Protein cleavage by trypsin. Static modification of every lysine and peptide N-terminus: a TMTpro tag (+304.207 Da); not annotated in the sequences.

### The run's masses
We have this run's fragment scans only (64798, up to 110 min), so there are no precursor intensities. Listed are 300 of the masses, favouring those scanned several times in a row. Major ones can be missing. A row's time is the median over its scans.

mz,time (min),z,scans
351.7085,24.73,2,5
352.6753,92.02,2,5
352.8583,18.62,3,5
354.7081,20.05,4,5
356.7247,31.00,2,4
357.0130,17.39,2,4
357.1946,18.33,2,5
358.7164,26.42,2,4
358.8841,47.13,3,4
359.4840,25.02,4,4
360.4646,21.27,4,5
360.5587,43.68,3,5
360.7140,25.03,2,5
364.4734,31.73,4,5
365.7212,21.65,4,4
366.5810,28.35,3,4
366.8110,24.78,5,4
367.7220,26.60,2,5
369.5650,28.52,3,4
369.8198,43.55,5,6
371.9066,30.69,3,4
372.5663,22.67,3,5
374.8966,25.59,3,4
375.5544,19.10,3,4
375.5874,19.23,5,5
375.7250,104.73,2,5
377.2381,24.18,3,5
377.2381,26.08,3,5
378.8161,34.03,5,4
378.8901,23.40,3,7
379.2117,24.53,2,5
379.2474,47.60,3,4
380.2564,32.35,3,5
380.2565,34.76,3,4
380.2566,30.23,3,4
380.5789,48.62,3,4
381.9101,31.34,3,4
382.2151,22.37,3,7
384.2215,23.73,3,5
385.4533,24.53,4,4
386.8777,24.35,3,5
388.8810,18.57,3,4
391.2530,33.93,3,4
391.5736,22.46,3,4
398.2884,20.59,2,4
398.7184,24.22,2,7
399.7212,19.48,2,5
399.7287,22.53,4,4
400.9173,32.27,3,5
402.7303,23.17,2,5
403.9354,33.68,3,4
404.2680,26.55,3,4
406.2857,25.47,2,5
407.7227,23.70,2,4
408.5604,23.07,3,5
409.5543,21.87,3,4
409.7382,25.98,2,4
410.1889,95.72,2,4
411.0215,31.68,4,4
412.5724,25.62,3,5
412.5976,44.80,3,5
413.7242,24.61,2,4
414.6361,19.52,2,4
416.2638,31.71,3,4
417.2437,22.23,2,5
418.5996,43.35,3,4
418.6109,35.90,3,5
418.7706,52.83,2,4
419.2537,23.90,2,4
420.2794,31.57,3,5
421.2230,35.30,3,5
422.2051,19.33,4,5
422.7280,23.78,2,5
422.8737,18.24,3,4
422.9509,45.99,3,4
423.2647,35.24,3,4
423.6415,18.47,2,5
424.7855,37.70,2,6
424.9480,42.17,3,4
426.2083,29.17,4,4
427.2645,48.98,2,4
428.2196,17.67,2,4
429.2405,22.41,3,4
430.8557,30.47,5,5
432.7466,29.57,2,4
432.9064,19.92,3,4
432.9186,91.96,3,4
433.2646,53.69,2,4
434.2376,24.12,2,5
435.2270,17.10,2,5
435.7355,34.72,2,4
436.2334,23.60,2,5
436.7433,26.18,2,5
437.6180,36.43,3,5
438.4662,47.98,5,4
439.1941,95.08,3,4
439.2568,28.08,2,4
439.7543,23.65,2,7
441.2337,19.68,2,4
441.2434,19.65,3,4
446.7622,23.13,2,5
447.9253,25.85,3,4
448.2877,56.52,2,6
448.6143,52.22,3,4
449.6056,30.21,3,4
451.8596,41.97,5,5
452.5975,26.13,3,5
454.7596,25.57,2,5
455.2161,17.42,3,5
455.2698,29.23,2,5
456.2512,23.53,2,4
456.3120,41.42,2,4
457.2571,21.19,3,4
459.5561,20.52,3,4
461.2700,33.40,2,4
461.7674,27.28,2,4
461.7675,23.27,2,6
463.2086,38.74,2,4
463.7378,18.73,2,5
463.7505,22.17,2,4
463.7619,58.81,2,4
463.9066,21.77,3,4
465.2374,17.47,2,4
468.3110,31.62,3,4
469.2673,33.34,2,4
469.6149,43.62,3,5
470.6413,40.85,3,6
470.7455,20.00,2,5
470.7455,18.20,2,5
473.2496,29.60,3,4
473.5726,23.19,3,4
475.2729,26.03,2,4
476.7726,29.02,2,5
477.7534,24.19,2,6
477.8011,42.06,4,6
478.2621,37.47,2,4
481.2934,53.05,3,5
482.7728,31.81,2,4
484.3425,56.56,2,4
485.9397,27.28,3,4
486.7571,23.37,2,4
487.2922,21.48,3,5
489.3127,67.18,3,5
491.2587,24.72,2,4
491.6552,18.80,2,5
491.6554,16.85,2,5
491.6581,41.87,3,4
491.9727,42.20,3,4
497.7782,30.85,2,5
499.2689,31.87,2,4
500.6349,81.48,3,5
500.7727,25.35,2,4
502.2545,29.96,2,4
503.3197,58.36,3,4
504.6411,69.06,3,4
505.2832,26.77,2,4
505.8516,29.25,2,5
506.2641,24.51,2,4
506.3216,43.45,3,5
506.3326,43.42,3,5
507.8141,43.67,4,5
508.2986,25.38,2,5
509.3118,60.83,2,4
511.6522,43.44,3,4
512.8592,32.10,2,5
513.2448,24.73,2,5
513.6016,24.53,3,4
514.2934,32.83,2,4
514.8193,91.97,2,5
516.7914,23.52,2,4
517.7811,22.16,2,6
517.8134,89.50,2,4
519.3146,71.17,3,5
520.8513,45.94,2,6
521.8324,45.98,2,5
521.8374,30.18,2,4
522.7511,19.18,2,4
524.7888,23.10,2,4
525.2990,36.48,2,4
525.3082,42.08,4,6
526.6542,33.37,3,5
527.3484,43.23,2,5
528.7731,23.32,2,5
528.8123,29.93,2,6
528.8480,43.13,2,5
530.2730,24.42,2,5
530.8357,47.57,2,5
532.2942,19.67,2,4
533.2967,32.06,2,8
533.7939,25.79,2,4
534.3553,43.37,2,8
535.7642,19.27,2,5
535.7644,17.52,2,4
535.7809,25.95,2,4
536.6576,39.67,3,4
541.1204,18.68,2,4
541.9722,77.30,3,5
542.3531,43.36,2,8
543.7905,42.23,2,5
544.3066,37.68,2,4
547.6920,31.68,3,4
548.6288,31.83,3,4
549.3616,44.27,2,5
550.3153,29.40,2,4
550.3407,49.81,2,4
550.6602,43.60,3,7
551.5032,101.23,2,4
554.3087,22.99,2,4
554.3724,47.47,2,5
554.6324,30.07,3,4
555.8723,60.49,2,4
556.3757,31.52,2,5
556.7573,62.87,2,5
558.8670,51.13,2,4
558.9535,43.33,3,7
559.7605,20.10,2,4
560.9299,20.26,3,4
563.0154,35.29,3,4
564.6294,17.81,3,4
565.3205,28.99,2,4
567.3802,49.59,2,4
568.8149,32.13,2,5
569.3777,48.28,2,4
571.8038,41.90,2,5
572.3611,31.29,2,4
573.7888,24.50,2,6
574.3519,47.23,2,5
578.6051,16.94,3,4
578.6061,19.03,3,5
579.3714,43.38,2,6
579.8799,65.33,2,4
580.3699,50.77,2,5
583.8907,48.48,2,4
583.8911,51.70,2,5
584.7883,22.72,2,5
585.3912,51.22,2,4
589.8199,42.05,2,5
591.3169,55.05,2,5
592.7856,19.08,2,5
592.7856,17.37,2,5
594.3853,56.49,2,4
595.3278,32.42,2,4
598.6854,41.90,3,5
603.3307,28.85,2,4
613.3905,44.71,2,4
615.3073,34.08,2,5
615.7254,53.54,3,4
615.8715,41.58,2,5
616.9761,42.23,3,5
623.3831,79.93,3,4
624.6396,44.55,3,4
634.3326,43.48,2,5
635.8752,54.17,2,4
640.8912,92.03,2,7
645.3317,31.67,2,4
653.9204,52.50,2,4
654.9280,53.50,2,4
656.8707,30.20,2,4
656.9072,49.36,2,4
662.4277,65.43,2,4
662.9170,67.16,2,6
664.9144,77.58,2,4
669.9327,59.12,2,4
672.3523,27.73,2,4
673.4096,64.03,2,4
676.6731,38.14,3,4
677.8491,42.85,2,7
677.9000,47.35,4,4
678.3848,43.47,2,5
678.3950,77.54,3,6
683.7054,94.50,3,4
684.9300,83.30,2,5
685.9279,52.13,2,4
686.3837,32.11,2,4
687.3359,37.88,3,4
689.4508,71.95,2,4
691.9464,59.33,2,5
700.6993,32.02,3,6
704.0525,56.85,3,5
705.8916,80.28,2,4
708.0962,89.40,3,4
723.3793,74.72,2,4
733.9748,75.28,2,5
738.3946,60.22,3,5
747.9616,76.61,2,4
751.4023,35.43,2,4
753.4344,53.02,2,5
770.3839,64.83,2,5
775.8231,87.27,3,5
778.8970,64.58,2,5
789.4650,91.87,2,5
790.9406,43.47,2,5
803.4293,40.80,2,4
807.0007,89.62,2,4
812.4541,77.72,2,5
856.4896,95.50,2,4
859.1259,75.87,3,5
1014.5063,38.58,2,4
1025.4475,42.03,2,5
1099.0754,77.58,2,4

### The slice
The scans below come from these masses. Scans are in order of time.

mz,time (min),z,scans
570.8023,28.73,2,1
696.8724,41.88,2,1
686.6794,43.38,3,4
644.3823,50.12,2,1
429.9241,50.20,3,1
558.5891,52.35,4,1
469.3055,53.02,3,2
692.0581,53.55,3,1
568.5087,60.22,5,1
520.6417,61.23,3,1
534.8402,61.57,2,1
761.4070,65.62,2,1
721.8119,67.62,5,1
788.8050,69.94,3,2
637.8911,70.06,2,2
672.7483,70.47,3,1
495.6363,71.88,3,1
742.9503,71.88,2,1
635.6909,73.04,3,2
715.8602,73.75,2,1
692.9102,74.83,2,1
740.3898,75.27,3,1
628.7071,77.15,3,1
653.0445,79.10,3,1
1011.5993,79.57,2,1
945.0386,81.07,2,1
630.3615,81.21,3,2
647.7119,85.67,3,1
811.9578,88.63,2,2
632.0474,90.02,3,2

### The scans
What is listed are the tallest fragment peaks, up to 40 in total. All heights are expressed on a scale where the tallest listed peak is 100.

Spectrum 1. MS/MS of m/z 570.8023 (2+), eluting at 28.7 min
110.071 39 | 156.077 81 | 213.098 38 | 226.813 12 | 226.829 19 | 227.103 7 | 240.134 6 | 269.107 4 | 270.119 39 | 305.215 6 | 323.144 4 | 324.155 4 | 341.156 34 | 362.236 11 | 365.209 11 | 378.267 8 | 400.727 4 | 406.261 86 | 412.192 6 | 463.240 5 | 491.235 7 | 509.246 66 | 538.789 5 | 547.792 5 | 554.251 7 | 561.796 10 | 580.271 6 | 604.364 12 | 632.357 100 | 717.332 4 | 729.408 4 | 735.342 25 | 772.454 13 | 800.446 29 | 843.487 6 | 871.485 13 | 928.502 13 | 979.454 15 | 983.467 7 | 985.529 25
Annotated peaks: b3 at 632.36 | b1 at 406.26 | y1 at 156.08 | y6 at 509.25 | y3 at 270.12 | imm(H) at 110.07 | y2 at 213.10 | y4 at 341.16 | b5 at 800.45 | y8 at 735.34 | b8 at 985.53 | a5 at 772.45 | b7 at 928.50 | b6 at 871.49 | a3 at 604.36 | prec-H2O 2+ at 561.80 | a1 at 378.27 | int(PE) at 227.10 | y5 at 412.19 | a6 at 843.49 | tag ion at 305.22 | int(PAA) at 240.13 | b4 at 729.41 | int(PEP) at 324.16 | y4-H2O at 323.14 | y8-H2O at 717.33
Best match: TPEPAAGGH - confident, 99%

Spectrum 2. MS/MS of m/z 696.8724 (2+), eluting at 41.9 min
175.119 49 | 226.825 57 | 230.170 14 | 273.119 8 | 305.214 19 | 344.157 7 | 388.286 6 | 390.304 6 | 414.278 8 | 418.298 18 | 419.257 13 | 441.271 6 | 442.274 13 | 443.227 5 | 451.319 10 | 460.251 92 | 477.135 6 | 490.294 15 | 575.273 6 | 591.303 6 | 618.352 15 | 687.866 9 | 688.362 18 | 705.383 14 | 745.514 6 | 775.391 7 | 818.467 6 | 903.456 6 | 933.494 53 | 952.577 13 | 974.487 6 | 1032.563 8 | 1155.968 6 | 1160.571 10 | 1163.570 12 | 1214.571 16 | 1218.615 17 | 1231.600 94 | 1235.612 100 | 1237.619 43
Annotated peaks: y4 at 460.25 | b6 at 933.49 | y1 at 175.12 | tag ion at 305.21 | y6 at 688.36 | b9 at 1218.62 | b3 at 618.35 | b2 at 490.29 | b4 at 705.38 | b1 at 419.26 | prec-H2O 2+ at 687.87 | y2-NH3 at 273.12 | b7 at 1032.56 | y3-NH3 at 344.16 | y7 at 775.39 | y8 at 903.46 | y9 at 974.49 | y5 at 575.27 | b5 at 818.47 | y4-NH3 at 443.23
Best match: NAQSLDVADR - confident, 99%

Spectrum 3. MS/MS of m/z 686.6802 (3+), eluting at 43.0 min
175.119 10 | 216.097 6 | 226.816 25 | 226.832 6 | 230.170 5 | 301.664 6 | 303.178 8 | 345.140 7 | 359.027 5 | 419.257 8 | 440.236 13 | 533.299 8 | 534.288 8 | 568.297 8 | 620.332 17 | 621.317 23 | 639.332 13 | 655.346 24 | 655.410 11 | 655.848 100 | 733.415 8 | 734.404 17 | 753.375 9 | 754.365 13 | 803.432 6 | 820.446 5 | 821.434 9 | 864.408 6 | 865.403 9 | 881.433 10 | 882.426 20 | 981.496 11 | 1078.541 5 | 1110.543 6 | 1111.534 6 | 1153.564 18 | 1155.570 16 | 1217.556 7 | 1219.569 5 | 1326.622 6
Annotated peaks: y7 at 882.43 | b3 at 620.33 | y3 at 440.24 | y6 at 754.37 | y5 at 639.33 | y8 at 981.50 | y1 at 175.12 | b4 at 733.42 | b1 at 419.26 | y2 at 303.18 | b2 at 533.30 | y4 at 568.30 | int(SQE) at 345.14 | b5-NH3 at 803.43 | b5 at 820.45
Best match: NNSLSQEVQN[Deamidated]AQHQR - tentative, 50% / NNSLSQEVQ[Deamidated]NAQHQR - doubtful, 20% / NN[Deamidated]SLSQEVQNAQHQR - doubtful, 15% / NNSLSQ[Deamidated]EVQNAQHQR - doubtful, 5%

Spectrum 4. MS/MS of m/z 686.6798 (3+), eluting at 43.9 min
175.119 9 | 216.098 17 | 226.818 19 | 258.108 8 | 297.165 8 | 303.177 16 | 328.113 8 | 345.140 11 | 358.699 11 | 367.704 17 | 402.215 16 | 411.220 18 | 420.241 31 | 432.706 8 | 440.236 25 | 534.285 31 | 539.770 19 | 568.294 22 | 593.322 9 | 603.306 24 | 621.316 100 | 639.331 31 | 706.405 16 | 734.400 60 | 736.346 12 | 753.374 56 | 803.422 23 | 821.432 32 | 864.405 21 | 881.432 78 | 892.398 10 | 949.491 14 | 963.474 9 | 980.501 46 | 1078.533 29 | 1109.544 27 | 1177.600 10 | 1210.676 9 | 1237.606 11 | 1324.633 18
Annotated peaks: b3 at 621.32 | y7 at 881.43 | b4 at 734.40 | y6 at 753.37 | y8 at 980.50 | b5 at 821.43 | y5 at 639.33 | b2 at 534.29 | b1 at 420.24 | b7 at 1078.53 | y9 at 1109.54 | y3 at 440.24 | b3-H2O at 603.31 | b5-H2O at 803.42 | y4 at 568.29 | y7-NH3 at 864.41 | y11 at 1324.63 | int(SQ) at 216.10 | a4 at 706.41 | y2 at 303.18 | b6 at 949.49 | y6-NH3 at 736.35 | int(SQE) at 345.14 | y10 at 1237.61 | b8 at 1177.60 | y1 at 175.12 | a3 at 593.32 | y8-NH3 at 963.47 | int(QE) at 258.11 | y7-NH3 2+ at 432.71
Best match: N[Deamidated]NSLSQEVQNAQHQR - fairly confident, 95%

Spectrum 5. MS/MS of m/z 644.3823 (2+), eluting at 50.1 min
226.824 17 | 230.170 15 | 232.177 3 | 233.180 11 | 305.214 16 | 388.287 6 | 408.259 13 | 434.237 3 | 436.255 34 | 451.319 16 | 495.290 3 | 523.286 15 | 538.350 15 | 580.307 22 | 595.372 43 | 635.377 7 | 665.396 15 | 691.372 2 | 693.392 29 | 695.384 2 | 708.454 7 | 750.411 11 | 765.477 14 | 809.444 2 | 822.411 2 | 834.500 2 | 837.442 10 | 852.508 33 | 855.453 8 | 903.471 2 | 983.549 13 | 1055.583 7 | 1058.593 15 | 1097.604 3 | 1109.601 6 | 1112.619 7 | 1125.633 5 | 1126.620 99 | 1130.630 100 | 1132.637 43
Annotated peaks: y3 at 595.37 | b1 at 436.26 | y6 at 852.51 | b4 at 693.39 | b3 at 580.31 | tag ion at 305.21 | y1 at 451.32 | a4 at 665.40 | y2 at 538.35 | b2 at 523.29 | y5 at 765.48 | a1 at 408.26 | b5 at 750.41 | b6 at 837.44 | y4 at 708.45 | prec-H2O 2+ at 635.38 | a2 at 495.29 | a6 at 809.44 | y6-H2O at 834.50
Best match: MSGIGSK - confident, 99%

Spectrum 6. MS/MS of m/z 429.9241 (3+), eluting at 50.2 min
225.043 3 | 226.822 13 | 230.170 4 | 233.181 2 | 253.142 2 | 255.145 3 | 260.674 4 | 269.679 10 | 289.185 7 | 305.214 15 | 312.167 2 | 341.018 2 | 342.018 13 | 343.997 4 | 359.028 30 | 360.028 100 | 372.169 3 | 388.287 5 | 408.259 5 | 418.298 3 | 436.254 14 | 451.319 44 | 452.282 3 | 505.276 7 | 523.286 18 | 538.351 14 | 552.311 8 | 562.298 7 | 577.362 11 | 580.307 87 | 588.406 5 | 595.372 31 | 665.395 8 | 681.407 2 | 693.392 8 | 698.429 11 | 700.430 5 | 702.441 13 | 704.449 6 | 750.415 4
Same neutral mass as scan 5, at another charge and at about the same time. Shared peaks include that scan's b1, b2, b3, b4, b5, y1, y2 and y3.
Annotated peaks: b3 at 580.31 | y1 at 451.32 | y3 at 595.37 | b2 at 523.29 | tag ion at 305.21 | b1 at 436.25 | y2 at 538.35 | y3-H2O at 577.36 | y2 2+ at 269.68 | a4 at 665.40 | a3 at 552.31 | b4 at 693.39 | y3-H2O 2+ at 289.19 | b2-H2O at 505.28 | b3-H2O at 562.30 | a1 at 408.26 | b5 at 750.42 | y2-H2O 2+ at 260.67
Best match: MSGIGSK - confident, 99%

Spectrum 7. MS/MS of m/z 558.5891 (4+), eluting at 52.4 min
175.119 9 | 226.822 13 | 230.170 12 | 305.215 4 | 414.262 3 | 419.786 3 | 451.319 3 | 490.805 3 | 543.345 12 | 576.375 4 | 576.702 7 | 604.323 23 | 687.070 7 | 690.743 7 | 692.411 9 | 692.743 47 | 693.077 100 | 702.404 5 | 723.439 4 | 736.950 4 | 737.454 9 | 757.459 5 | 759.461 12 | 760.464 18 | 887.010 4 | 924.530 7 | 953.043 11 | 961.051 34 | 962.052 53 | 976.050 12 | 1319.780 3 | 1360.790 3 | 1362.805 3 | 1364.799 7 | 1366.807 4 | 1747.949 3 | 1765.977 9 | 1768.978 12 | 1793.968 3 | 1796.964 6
Annotated peaks: y5 at 604.32 | b6 3+ at 543.35 | y1 at 175.12 | tag ion at 305.22 | b2 2+ at 419.79
Best match: TKLEKDVMAQR - fairly confident, 90%

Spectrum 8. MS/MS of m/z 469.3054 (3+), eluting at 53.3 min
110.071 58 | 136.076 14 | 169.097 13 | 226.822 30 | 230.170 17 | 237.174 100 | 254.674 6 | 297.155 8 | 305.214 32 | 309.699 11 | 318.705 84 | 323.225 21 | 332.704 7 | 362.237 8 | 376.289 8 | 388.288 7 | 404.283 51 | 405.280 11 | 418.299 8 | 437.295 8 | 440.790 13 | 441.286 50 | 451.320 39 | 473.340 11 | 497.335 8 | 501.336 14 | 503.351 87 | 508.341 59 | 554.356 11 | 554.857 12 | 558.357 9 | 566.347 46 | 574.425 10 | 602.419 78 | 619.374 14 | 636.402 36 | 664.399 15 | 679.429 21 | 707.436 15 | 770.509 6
Annotated peaks: b2 at 503.35 | y3 2+ at 318.71 | b3 at 602.42 | y2 at 508.34 | b1 at 404.28 | y1 at 451.32 | y3 at 636.40 | tag ion at 305.21 | y4 at 707.44 | y3-NH3 at 619.37 | int(PA) at 169.10 | a3 at 574.43 | int(PAQ) at 297.16 | a1 at 376.29 | b5 at 770.51 | y2 2+ at 254.67
Best match: VVVPAQGK - confident, 99%

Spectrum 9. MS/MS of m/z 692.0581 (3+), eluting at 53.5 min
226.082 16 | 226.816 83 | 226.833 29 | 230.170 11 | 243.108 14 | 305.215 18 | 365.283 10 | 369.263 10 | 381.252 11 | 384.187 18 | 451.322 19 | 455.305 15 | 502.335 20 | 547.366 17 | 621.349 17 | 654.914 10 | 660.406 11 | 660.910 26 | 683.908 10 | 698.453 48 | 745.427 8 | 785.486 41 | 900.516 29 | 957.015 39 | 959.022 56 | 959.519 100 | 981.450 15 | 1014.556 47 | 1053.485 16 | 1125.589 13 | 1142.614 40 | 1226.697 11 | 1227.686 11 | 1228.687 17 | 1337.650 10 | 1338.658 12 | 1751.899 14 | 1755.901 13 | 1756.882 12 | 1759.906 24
Annotated peaks: y3-NH3 at 384.19 | tag ion at 305.22 | b5 2+ at 547.37 | b3 2+ at 455.31 | y9 at 981.45 | y13 isotope at 1338.66 | y13 at 1337.65 | b1 2+ at 369.26 | b8 2+ at 654.91
Best match: KATIAGTGMYAPER - fairly confident, 90%

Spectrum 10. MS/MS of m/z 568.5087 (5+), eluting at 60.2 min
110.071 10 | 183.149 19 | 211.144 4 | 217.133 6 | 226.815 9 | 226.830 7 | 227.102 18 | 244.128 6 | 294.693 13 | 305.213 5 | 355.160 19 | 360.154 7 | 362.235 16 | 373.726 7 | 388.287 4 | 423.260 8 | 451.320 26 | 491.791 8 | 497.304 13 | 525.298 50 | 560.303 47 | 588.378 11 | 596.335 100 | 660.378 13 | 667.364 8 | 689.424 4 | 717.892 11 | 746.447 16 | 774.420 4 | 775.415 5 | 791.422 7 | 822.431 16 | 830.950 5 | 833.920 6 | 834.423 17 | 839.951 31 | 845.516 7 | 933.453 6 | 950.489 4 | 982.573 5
Annotated peaks: b3 at 596.34 | b2 at 525.30 | y12 3+ at 560.30 | y12 2+ at 839.95 | y1 at 451.32 | int(PEQ) at 355.16 | int(PI-CO) at 183.15 | int(PE) at 227.10 | y4 at 746.45 | b1 at 362.24 | b5 at 822.43 | y9 2+ at 660.38 | a2 at 497.30 | y2 2+ at 294.69 | y10 2+ at 717.89 | y2 at 588.38 | imm(H) at 110.07 | y6 2+ at 491.79 | y5 2+ at 423.26 | y11 2+ at 791.42 | y4 2+ at 373.73 | int(PFD) at 360.15 | y5 at 845.52 | y12-H2O 2+ at 830.95 | tag ion at 305.21 | y6 at 982.57 | b6 at 950.49 | y3 at 689.42 | int(PI) at 211.14
Best match: GYAPEQPIPFDHSLHVGTHK - confident, 99%

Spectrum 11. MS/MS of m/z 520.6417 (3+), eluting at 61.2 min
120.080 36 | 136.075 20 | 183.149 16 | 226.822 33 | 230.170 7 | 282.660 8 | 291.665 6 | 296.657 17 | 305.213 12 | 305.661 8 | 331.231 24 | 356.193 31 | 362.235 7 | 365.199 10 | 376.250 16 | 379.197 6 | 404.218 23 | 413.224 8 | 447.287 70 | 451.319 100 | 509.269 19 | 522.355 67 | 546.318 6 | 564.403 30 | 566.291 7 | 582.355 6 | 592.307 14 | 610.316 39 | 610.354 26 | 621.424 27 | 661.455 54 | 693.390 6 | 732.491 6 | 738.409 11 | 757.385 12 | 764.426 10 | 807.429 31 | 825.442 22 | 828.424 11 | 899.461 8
Annotated peaks: y1 at 451.32 | y3 at 661.46 | b3 at 610.32 | imm(F) at 120.08 | y2 at 564.40 | y3 2+ at 331.23 | b2 at 509.27 | b3-H2O at 592.31 | tag ion at 305.21 | b4 at 757.39 | b5 at 828.42 | b5-CH4SO at 764.43 | b6 at 899.46 | b1 at 362.24 | b4-CH4SO at 693.39 | b3-CH4SO at 546.32 | y4 at 732.49
Best match: GM[Oxidation]TFAAPIK - confident, 99%

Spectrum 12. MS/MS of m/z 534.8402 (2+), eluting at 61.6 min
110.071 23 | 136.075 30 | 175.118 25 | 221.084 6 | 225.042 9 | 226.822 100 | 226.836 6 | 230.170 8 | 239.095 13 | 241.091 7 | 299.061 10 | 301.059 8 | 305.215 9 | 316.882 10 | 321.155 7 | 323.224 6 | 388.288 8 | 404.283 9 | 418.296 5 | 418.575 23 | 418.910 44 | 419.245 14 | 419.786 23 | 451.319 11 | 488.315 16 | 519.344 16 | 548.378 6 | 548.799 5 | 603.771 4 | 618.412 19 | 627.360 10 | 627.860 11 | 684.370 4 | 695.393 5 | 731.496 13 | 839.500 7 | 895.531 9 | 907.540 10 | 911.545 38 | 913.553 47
Annotated peaks: no ion series assigned
Best match: unassigned

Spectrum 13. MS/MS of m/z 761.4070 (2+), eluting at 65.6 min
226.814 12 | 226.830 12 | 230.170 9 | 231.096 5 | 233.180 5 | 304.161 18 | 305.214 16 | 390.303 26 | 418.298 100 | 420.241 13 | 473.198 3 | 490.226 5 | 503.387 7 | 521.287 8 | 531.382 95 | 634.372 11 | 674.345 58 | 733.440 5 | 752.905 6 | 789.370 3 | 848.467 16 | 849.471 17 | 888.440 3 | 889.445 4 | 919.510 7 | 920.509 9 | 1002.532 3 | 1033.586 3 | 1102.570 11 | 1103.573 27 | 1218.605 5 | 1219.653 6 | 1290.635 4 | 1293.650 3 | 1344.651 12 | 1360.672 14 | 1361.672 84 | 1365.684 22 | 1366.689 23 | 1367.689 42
Annotated peaks: y6 at 674.35 | y2 at 304.16 | b5 isotope at 849.47 | b5 at 848.47 | tag ion at 305.21 | b1 at 420.24 | b3 at 634.37 | y10 at 1102.57 | b2 at 521.29 | b6 at 919.51 | b4 at 733.44 | y4 at 490.23 | y7 at 789.37 | y8 at 888.44 | y4-NH3 at 473.20
Best match: DTIVDALGEER - confident, 99%

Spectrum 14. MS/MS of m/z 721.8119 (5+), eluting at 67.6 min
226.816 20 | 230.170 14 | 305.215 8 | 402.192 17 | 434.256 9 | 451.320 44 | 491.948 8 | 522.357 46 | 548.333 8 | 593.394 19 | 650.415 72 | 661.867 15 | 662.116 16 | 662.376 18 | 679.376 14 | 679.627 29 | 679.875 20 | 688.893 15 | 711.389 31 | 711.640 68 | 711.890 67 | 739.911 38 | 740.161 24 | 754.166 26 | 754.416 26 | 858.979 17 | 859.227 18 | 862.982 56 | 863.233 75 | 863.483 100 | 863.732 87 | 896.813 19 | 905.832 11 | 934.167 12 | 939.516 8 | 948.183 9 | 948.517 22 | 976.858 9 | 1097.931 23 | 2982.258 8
Annotated peaks: b10 2+ at 863.48 | y3 at 650.42 | b7-H2O 2+ at 711.89 | y2 at 522.36 | y1 at 451.32 | tag ion at 305.22 | y13 2+ at 939.52
Best match: GTEKTWEVSVMTVM[Oxidation]SFVRLFQAK isolated at M+2 - tentative, 40% / GTEKTWEVSVM[Oxidation]TVMSFVRLFQAK isolated at M+2 - doubtful, 20%

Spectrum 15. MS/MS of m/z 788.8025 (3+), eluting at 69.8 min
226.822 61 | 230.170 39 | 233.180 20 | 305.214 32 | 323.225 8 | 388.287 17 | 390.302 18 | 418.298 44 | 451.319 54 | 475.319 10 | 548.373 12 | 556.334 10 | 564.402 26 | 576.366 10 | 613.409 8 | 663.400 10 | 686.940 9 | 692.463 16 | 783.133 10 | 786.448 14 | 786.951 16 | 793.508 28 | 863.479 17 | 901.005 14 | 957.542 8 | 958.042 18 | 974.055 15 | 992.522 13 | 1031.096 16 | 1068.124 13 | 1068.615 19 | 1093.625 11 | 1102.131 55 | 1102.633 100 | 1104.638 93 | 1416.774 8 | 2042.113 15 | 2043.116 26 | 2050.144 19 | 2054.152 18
Annotated peaks: y1 at 451.32 | b1 at 418.30 | tag ion at 305.21 | y4 at 793.51 | y2 at 564.40 | b12 2+ isotope at 958.04 | a1 at 390.30 | b6 at 863.48 | b9 2+ isotope at 786.95 | y3 at 692.46 | y12 2+ at 974.06 | b11 2+ at 901.01 | b9 2+ at 786.45 | b7 at 992.52 | a3 at 548.37 | prec-NH3 3+ at 783.13 | b2 at 475.32 | b4 at 663.40 | b3 at 576.37 | y6 2+ at 686.94 | b12 2+ at 957.54 | y5 2+ at 613.41
Best match: LGTSAEEFKTQLK - confident, 99%

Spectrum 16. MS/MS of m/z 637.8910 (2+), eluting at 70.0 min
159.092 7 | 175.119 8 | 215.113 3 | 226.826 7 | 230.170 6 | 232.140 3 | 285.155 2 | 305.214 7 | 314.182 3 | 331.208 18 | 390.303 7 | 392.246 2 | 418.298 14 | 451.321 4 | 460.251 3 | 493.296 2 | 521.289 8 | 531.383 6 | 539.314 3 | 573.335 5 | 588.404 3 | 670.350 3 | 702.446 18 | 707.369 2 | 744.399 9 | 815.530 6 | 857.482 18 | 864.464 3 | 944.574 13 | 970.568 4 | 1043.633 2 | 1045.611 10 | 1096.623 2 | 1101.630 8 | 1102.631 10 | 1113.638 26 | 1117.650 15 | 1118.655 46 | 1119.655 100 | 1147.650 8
Annotated peaks: b4 at 702.45 | y3 at 331.21 | y8 at 857.48 | b1 at 418.30 | b6 at 944.57 | y7 at 744.40 | y1 at 175.12 | a1 at 390.30 | tag ion at 305.21 | b2 at 531.38 | b5 at 815.53 | y5 at 573.34 | y2-NH3 at 215.11 | y3-NH3 at 314.18 | b3 at 588.40 | y4 at 460.25 | y2 at 232.14 | y6-NH3 at 670.35 | int(LGN) at 285.16 | b7 at 1043.63
Best match: ILGNIEVGR - confident, 99%

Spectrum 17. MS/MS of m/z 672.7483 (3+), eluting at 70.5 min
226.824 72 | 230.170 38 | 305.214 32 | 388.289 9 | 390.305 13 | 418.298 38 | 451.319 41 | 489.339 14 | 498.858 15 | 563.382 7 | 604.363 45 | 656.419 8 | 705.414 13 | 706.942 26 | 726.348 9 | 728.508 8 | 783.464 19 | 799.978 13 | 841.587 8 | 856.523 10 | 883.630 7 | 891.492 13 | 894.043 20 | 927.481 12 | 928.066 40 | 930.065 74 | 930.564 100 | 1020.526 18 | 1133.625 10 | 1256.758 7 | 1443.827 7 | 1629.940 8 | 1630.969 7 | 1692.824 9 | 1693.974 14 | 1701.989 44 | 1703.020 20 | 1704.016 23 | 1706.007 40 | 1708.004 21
Annotated peaks: b3 at 604.36 | y1 at 451.32 | b1 at 418.30 | tag ion at 305.21 | y6 2+ at 706.94 | b8 2+ at 783.46 | b6 at 1020.53 | y3 2+ at 498.86 | b2 at 489.34 | a1 at 390.31 | y8 2+ at 799.98 | b4 at 705.41 | b5 at 891.49 | b7 at 1133.63 | y5 2+ at 656.42 | y2 at 883.63 | y4 2+ at 563.38
Best match: IADTWELKK - confident, 99%

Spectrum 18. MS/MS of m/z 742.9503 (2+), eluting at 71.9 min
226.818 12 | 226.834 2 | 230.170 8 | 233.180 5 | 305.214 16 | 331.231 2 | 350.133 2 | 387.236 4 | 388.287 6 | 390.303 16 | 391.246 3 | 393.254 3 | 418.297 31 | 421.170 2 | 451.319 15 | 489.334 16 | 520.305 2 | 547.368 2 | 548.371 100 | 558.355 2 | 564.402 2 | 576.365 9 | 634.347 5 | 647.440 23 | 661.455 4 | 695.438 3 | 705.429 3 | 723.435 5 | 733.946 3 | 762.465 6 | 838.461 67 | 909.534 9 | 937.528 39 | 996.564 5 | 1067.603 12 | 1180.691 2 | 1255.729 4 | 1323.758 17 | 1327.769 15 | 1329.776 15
Annotated peaks: y2 at 548.37 | b5 at 838.46 | b6 at 937.53 | b1 at 418.30 | y3 at 647.44 | b2 at 489.33 | tag ion at 305.21 | a1 at 390.30 | y1 at 451.32 | y7 at 1067.60 | y5 at 909.53 | b3 at 576.37 | y4 at 762.47 | y6 at 996.56 | b4 at 723.44 | b4-H2O at 705.43 | prec-H2O 2+ at 733.95 | a4 at 695.44 | int(SFD) at 350.13 | b3-H2O at 558.36 | int(ASFD) at 421.17
Best match: IASFDVPK - confident, 99%

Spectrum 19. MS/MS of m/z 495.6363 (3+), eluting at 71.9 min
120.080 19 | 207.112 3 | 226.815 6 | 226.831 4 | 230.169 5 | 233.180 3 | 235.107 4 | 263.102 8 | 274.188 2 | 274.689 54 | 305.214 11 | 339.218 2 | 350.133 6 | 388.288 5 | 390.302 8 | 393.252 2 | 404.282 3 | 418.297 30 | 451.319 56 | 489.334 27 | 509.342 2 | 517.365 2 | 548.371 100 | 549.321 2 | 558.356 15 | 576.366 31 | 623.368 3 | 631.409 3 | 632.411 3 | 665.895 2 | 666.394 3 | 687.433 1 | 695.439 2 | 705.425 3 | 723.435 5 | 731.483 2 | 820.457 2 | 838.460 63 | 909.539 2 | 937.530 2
Same neutral mass as scan 18, in a different charge state and at about the same time. The peaks in common include that scan's b2, b3, b4, b5, b6, y1, y2 and y5.
Annotated peaks: y2 at 548.37 | b5 at 838.46 | y1 at 451.32 | y2 2+ at 274.69 | b3 at 576.37 | b1 at 418.30 | b2 at 489.33 | imm(F) at 120.08 | b3-H2O at 558.36 | tag ion at 305.21 | a1 at 390.30 | int(FD) at 263.10 | int(SFD) at 350.13 | b4 at 723.44 | int(SF) at 235.11 | int(SF-CO) at 207.11 | b4-H2O at 705.43 | b6 at 937.53 | a4 at 695.44 | y5 at 909.54 | b5-H2O at 820.46
Best match: IASFDVPK - confident, 99%

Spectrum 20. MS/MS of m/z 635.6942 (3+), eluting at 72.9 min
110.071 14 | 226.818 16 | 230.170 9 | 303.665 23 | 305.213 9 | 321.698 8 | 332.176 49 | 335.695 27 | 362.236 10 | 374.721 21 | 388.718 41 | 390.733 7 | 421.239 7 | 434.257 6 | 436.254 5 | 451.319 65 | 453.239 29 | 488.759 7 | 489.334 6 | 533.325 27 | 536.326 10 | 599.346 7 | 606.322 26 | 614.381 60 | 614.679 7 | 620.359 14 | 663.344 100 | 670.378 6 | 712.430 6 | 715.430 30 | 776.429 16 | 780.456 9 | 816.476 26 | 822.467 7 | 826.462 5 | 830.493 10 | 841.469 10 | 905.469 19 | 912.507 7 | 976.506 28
Annotated peaks: b4 at 663.34 | y1 at 451.32 | y2 at 614.38 | y3 at 715.43 | b7 at 976.51 | y4 at 816.48 | b3 at 606.32 | b6 at 905.47 | b5 at 776.43 | b1 at 362.24 | b6-CH4SO at 841.47 | tag ion at 305.21 | b7-CH4SO at 912.51 | b4-CH4SO at 599.35 | b5-CH4SO at 712.43
Best match: GPM[Oxidation]GLEALTTYK - confident, 99%

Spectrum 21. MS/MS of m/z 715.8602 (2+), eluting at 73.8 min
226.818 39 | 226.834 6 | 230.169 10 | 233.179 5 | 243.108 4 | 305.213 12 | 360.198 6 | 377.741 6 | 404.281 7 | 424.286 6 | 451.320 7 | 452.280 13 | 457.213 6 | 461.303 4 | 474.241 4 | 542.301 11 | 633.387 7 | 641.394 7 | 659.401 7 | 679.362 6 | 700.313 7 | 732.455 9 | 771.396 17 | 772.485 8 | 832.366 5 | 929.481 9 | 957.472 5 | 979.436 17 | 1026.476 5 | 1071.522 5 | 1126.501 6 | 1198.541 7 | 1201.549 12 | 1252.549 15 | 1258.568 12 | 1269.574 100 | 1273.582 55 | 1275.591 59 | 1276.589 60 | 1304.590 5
Annotated peaks: b4 at 771.40 | y8 at 979.44 | b1 at 452.28 | tag ion at 305.21 | a5 at 929.48 | y6-NH3 at 700.31 | y4-NH3 at 457.21 | y3 at 360.20 | a1 at 424.29 | b5 at 957.47 | y7 at 832.37 | b6 at 1071.52 | y4 at 474.24
Best match: FFDGWNQGR - confident, 99%

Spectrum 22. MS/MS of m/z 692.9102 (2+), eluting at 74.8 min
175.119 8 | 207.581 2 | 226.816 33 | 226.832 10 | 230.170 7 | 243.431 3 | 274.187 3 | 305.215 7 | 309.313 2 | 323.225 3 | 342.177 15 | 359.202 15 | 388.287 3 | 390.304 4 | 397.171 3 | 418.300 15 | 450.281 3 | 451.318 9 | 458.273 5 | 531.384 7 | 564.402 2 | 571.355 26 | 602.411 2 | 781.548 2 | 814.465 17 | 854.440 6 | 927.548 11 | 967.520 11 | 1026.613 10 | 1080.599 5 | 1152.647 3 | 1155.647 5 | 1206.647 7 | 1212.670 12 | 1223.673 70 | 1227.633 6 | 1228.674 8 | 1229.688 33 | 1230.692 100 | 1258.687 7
Annotated peaks: y5 at 571.36 | b5 at 814.47 | y3-NH3 at 342.18 | b1 at 418.30 | y3 at 359.20 | b6 at 927.55 | y9 at 967.52 | b7 at 1026.61 | y1 at 175.12 | b2 at 531.38 | tag ion at 305.22 | y8 at 854.44 | y4 at 458.27 | a1 at 390.30 | int(LAD[Dehydrated]D) at 397.17 | b3 at 602.41
Best match: LLAD[Dehydrated]DIVPSR - tentative, 45% / LLADD[Dehydrated]IVPSR - tentative, 45%

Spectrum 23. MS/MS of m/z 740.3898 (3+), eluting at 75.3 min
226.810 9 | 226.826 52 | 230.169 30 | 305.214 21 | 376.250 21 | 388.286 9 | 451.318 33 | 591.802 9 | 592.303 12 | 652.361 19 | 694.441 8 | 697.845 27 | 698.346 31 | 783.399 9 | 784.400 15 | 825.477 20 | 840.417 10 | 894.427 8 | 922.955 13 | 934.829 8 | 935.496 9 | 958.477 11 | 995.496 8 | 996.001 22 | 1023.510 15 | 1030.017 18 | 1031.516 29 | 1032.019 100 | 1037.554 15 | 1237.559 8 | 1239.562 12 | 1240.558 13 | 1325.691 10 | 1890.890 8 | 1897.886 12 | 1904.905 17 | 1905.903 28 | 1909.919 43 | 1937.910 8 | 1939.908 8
Annotated peaks: y1 at 451.32 | b9 2+ isotope at 698.35 | b9 2+ at 697.85 | b1 at 376.25 | tag ion at 305.21 | y5 at 825.48 | b3 at 652.36 | y7 at 1037.55 | y11 2+ at 784.40 | b7 2+ isotope at 592.30 | b5 at 840.42 | b7 2+ at 591.80 | b4 at 783.40 | y4 at 694.44
Best match: AFEMGWRPDMSGVK - confident, 99%

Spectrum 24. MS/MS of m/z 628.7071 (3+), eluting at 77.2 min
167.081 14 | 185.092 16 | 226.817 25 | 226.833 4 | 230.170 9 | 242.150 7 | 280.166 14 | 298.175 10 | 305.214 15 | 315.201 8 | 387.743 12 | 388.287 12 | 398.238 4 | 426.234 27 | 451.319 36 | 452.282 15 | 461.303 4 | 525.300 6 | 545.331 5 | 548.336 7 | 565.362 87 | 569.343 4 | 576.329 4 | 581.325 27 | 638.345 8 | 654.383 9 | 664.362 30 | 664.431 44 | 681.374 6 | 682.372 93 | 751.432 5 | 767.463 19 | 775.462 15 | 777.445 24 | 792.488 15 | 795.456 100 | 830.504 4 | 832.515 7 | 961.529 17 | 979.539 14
Annotated peaks: b4 at 795.46 | b3 at 682.37 | y2 at 565.36 | y3 at 664.43 | y1 at 451.32 | b3-H2O at 664.36 | int(PSLQ) at 426.23 | b2 at 581.33 | b4-H2O at 777.45 | a4 at 767.46 | b6-H2O at 961.53 | int(PS) at 185.09 | y4-NH3 at 775.46 | b1 at 452.28 | tag ion at 305.21 | y4 at 792.49 | int(PS-H2O) at 167.08 | int(IPS-H2O) at 280.17 | b6 at 979.54 | int(IPS) at 298.18 | a3 at 654.38 | int(LQ) at 242.15 | y2-NH3 at 548.34 | int(PSLQV) at 525.30 | y7 2+ at 545.33
Best match: FETIPSLQVNK - confident, 99%

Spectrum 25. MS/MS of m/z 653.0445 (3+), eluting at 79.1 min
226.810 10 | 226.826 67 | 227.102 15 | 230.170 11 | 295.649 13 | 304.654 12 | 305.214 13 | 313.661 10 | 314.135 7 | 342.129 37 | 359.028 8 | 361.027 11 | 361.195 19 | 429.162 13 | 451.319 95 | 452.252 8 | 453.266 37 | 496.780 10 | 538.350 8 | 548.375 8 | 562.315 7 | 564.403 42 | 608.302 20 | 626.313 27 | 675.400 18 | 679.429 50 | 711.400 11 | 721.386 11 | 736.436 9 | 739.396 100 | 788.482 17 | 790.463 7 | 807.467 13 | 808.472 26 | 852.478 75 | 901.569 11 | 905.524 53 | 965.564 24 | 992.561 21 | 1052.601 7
Annotated peaks: b4 at 739.40 | y1 at 451.32 | b5 at 852.48 | y5 at 905.52 | y3 at 679.43 | y2 at 564.40 | int(PED) at 342.13 | y5 2+ at 453.27 | b3 at 626.31 | y4 at 808.47 | b6 at 965.56 | y6 at 992.56 | b3-H2O at 608.30 | b4-CH4SO at 675.40 | b5-CH4SO at 788.48 | int(PE) at 227.10 | int(SPED) at 429.16 | tag ion at 305.21 | b4-H2O at 721.39 | b6-CH4SO at 901.57 | a4 at 711.40 | y6 2+ at 496.78 | b1 at 452.25 | y4-H2O at 790.46 | int(SPE) at 314.14 | b3-CH4SO at 562.32 | b7 at 1052.60
Best match: M[Oxidation]SSLLISPEDLK - confident, 99%

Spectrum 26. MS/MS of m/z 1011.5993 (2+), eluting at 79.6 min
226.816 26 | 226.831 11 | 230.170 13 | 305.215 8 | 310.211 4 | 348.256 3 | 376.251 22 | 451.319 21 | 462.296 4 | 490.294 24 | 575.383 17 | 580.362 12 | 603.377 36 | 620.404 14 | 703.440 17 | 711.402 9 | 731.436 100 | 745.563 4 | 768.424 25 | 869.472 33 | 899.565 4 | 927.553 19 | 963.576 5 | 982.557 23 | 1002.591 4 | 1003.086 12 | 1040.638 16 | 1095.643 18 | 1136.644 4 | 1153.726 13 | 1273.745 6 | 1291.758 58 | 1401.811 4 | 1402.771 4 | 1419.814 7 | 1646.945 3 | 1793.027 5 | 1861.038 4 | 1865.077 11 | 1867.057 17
Annotated peaks: b4 at 731.44 | y9 at 1291.76 | b3 at 603.38 | y5 at 869.47 | y4 at 768.42 | b2 at 490.29 | y6 at 982.56 | b1 at 376.25 | y1 at 451.32 | b6 at 927.55 | y7 at 1095.64 | a3 at 575.38 | a4 at 703.44 | b7 at 1040.64 | b8 at 1153.73 | prec-NH3 2+ at 1003.09 | y2 at 580.36 | y3 at 711.40 | tag ion at 305.22 | y10 at 1419.81 | y9-H2O at 1273.75 | int(PVL) at 310.21 | a6 at 899.57 | a2 at 462.30 | prec-H2O 2+ at 1002.59 | y10-H2O at 1401.81 | a1 at 348.26 | y12 at 1646.95
Best match: ANLQPVLITGMEK - confident, 99%

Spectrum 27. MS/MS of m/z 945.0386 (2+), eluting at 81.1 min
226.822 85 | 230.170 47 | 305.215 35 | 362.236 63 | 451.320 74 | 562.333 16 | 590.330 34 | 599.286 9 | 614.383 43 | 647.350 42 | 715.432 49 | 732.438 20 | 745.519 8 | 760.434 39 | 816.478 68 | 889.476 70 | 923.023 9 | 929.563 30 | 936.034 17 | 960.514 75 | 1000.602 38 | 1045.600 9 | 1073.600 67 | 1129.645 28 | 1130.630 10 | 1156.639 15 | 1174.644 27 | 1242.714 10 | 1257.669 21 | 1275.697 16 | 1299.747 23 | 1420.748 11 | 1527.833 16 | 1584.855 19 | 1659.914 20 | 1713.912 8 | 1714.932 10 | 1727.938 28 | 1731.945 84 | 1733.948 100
Compared with scan 20, this peptide measures about 16.00 Da lighter. Shared peaks include that scan's b1, y1, y2, y3 and y4. Shifted by that mass: scan 20's b3 to 590.33, b4 to 647.35, b5 to 760.43, b6 to 889.48, b7 to 960.51.
Annotated peaks: b7 at 960.51 | y1 at 451.32 | b6 at 889.48 | y4 at 816.48 | b8 at 1073.60 | b1 at 362.24 | y3 at 715.43 | y2 at 614.38 | b4 at 647.35 | b5 at 760.43 | y6 at 1000.60 | tag ion at 305.22 | b3 at 590.33 | y5 at 929.56 | y7 at 1129.65 | b9 at 1174.64 | y9 at 1299.75 | a5 at 732.44 | prec-H2O 2+ at 936.03 | y11 at 1527.83 | b10 at 1275.70 | a3 at 562.33 | b9-H2O at 1156.64 | b11-H2O at 1420.75 | y8 at 1242.71 | a8 at 1045.60 | int(PMGLEA) at 599.29
Best match: GPMGLEALTTYK - confident, 99%

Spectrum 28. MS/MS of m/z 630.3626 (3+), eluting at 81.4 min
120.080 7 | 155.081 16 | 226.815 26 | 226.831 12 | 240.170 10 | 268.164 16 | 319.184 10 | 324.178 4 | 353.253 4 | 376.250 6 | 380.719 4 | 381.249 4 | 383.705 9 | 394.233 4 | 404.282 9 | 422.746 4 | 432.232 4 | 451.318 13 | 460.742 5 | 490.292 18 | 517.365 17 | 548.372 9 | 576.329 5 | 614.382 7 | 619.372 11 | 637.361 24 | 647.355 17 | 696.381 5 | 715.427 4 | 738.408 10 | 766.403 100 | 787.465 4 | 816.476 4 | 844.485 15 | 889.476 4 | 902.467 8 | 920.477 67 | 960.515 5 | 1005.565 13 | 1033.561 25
Same neutral mass as scan 27, in a different charge state and at about the same time. The peaks in common include scan 27's b4, b6, b7, y1, y2, y3 and y4.
Annotated peaks: b4 at 647.36 | y1 at 451.32 | y2 at 614.38 | b7 at 960.52 | b6 at 889.48 | y4 at 816.48 | y3 at 715.43
Best match: GPMGLEALTTYK - fairly confident, 90%

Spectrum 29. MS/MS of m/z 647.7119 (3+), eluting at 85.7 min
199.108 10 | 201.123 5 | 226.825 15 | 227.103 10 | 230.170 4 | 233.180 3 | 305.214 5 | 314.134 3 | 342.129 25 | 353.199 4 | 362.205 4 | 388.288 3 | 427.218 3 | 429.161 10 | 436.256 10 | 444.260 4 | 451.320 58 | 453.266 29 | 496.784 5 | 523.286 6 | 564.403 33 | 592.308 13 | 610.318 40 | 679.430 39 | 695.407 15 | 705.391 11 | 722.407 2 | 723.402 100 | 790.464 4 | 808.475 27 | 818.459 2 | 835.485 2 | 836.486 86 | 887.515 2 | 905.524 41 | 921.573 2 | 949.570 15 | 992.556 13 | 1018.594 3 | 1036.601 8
Against scan 25, the neutral mass is about 16.00 Da lighter. Shared peaks include that scan's y1, y2, y3, y4, y5, y5 2+, y6 and y6 2+. Moved by the same mass: scan 25's b1 to 436.26, b3 to 610.32, b4 to 723.40, b5 to 836.49, b6 to 949.57.
Annotated peaks: b4 at 723.40 | b5 at 836.49 | y1 at 451.32 | y5 at 905.52 | b3 at 610.32 | y3 at 679.43 | y2 at 564.40 | y5 2+ at 453.27 | y4 at 808.48 | int(PED) at 342.13 | a4 at 695.41 | b6 at 949.57 | y6 at 992.56 | b3-H2O at 592.31 | b4-H2O at 705.39 | b1 at 436.26 | int(PE) at 227.10 | int(SPED) at 429.16 | int(PE-CO) at 199.11 | b7 at 1036.60 | b2 at 523.29 | int(SL) at 201.12 | y6 2+ at 496.78 | tag ion at 305.21 | y4-H2O at 790.46 | y5-H2O 2+ at 444.26 | int(SPE) at 314.13 | b7-H2O at 1018.59 | int(ISPE) at 427.22 | a6 at 921.57 | y5-H2O at 887.52
Best match: MSSLLISPEDLK - confident, 99%

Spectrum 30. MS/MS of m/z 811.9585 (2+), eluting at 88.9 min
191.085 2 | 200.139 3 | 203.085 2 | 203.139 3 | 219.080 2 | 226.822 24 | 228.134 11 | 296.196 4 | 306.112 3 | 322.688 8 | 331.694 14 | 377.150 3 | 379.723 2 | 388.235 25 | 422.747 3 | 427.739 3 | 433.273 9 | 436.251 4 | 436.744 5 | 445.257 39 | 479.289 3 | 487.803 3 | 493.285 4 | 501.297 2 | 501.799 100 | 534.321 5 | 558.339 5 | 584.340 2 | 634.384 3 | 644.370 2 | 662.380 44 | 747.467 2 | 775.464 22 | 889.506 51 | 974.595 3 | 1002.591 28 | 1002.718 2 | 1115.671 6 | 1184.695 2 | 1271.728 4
Annotated peaks: b5 at 889.51 | b3 at 662.38 | b6 at 1002.59 | b4 at 775.46 | b1 at 433.27 | b7 at 1115.67 | b2 at 534.32 | b9-H2O at 1271.73 | y2 at 203.14 | a6 at 974.60 | a3 at 634.38 | int(SSMA) at 377.15 | int(SSM) at 306.11 | a4 at 747.47 | b8-H2O at 1184.70 | b3-H2O at 644.37
Best match: QTQINLLSSMAI - fairly confident, 85% / QTQINLLSSMAL - doubtful, 10%

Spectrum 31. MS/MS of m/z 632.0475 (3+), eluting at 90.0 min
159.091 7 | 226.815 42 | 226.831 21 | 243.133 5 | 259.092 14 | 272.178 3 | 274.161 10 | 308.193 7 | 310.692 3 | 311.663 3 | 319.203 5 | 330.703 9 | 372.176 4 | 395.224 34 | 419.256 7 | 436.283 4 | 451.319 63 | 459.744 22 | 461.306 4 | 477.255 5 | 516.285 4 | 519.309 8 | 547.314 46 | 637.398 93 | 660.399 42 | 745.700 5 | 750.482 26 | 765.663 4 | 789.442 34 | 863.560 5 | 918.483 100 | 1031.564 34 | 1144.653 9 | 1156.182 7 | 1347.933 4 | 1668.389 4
Annotated peaks: b5 at 918.48 | y2 at 637.40 | y1 at 451.32 | b2 at 547.31 | b3 at 660.40 | b6 at 1031.56 | b4 at 789.44 | y3 at 750.48 | int(EE) at 259.09 | b7 at 1144.65 | b1 at 419.26 | imm(W) at 159.09 | y4 at 863.56 | y2 2+ at 319.20 | int(LE) at 243.13 | int(LEE) at 372.18 | y2-NH3 2+ at 310.69
Best match: NQLEELLIWK - confident, 99%

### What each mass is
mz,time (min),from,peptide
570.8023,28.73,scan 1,TPEPAAGGH
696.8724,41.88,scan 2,NAQSLDVADR
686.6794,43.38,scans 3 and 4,N[Deamidated]NSLSQEVQNAQHQR
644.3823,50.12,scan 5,MSGIGSK
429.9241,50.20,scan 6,MSGIGSK
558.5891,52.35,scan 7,TKLEKDVMAQR
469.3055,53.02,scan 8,VVVPAQGK
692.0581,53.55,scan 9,KATIAGTGMYAPER
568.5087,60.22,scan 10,GYAPEQPIPFDHSLHVGTHK
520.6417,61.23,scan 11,GM[Oxidation]TFAAPIK
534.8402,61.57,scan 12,no label
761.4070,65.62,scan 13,DTIVDALGEER
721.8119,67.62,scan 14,GTEKTWEVSVMTVM[Oxidation]SFVRLFQAK isolated at M+2 (only a guess)
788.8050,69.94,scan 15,LGTSAEEFKTQLK
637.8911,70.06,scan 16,ILGNIEVGR
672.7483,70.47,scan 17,IADTWELKK
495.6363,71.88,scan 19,IASFDVPK
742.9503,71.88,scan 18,IASFDVPK
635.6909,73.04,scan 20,GPM[Oxidation]GLEALTTYK
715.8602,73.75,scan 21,FFDGWNQGR
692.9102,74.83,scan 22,LLAD[Dehydrated]DIVPSR (site uncertain)
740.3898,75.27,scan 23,AFEMGWRPDMSGVK
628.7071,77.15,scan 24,FETIPSLQVNK
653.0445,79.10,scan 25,M[Oxidation]SSLLISPEDLK
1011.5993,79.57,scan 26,ANLQPVLITGMEK
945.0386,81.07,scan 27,GPMGLEALTTYK
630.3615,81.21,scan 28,GPMGLEALTTYK
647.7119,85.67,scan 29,MSSLLISPEDLK
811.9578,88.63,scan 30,QTQINLLSSMAI
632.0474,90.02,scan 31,NQLEELLIWK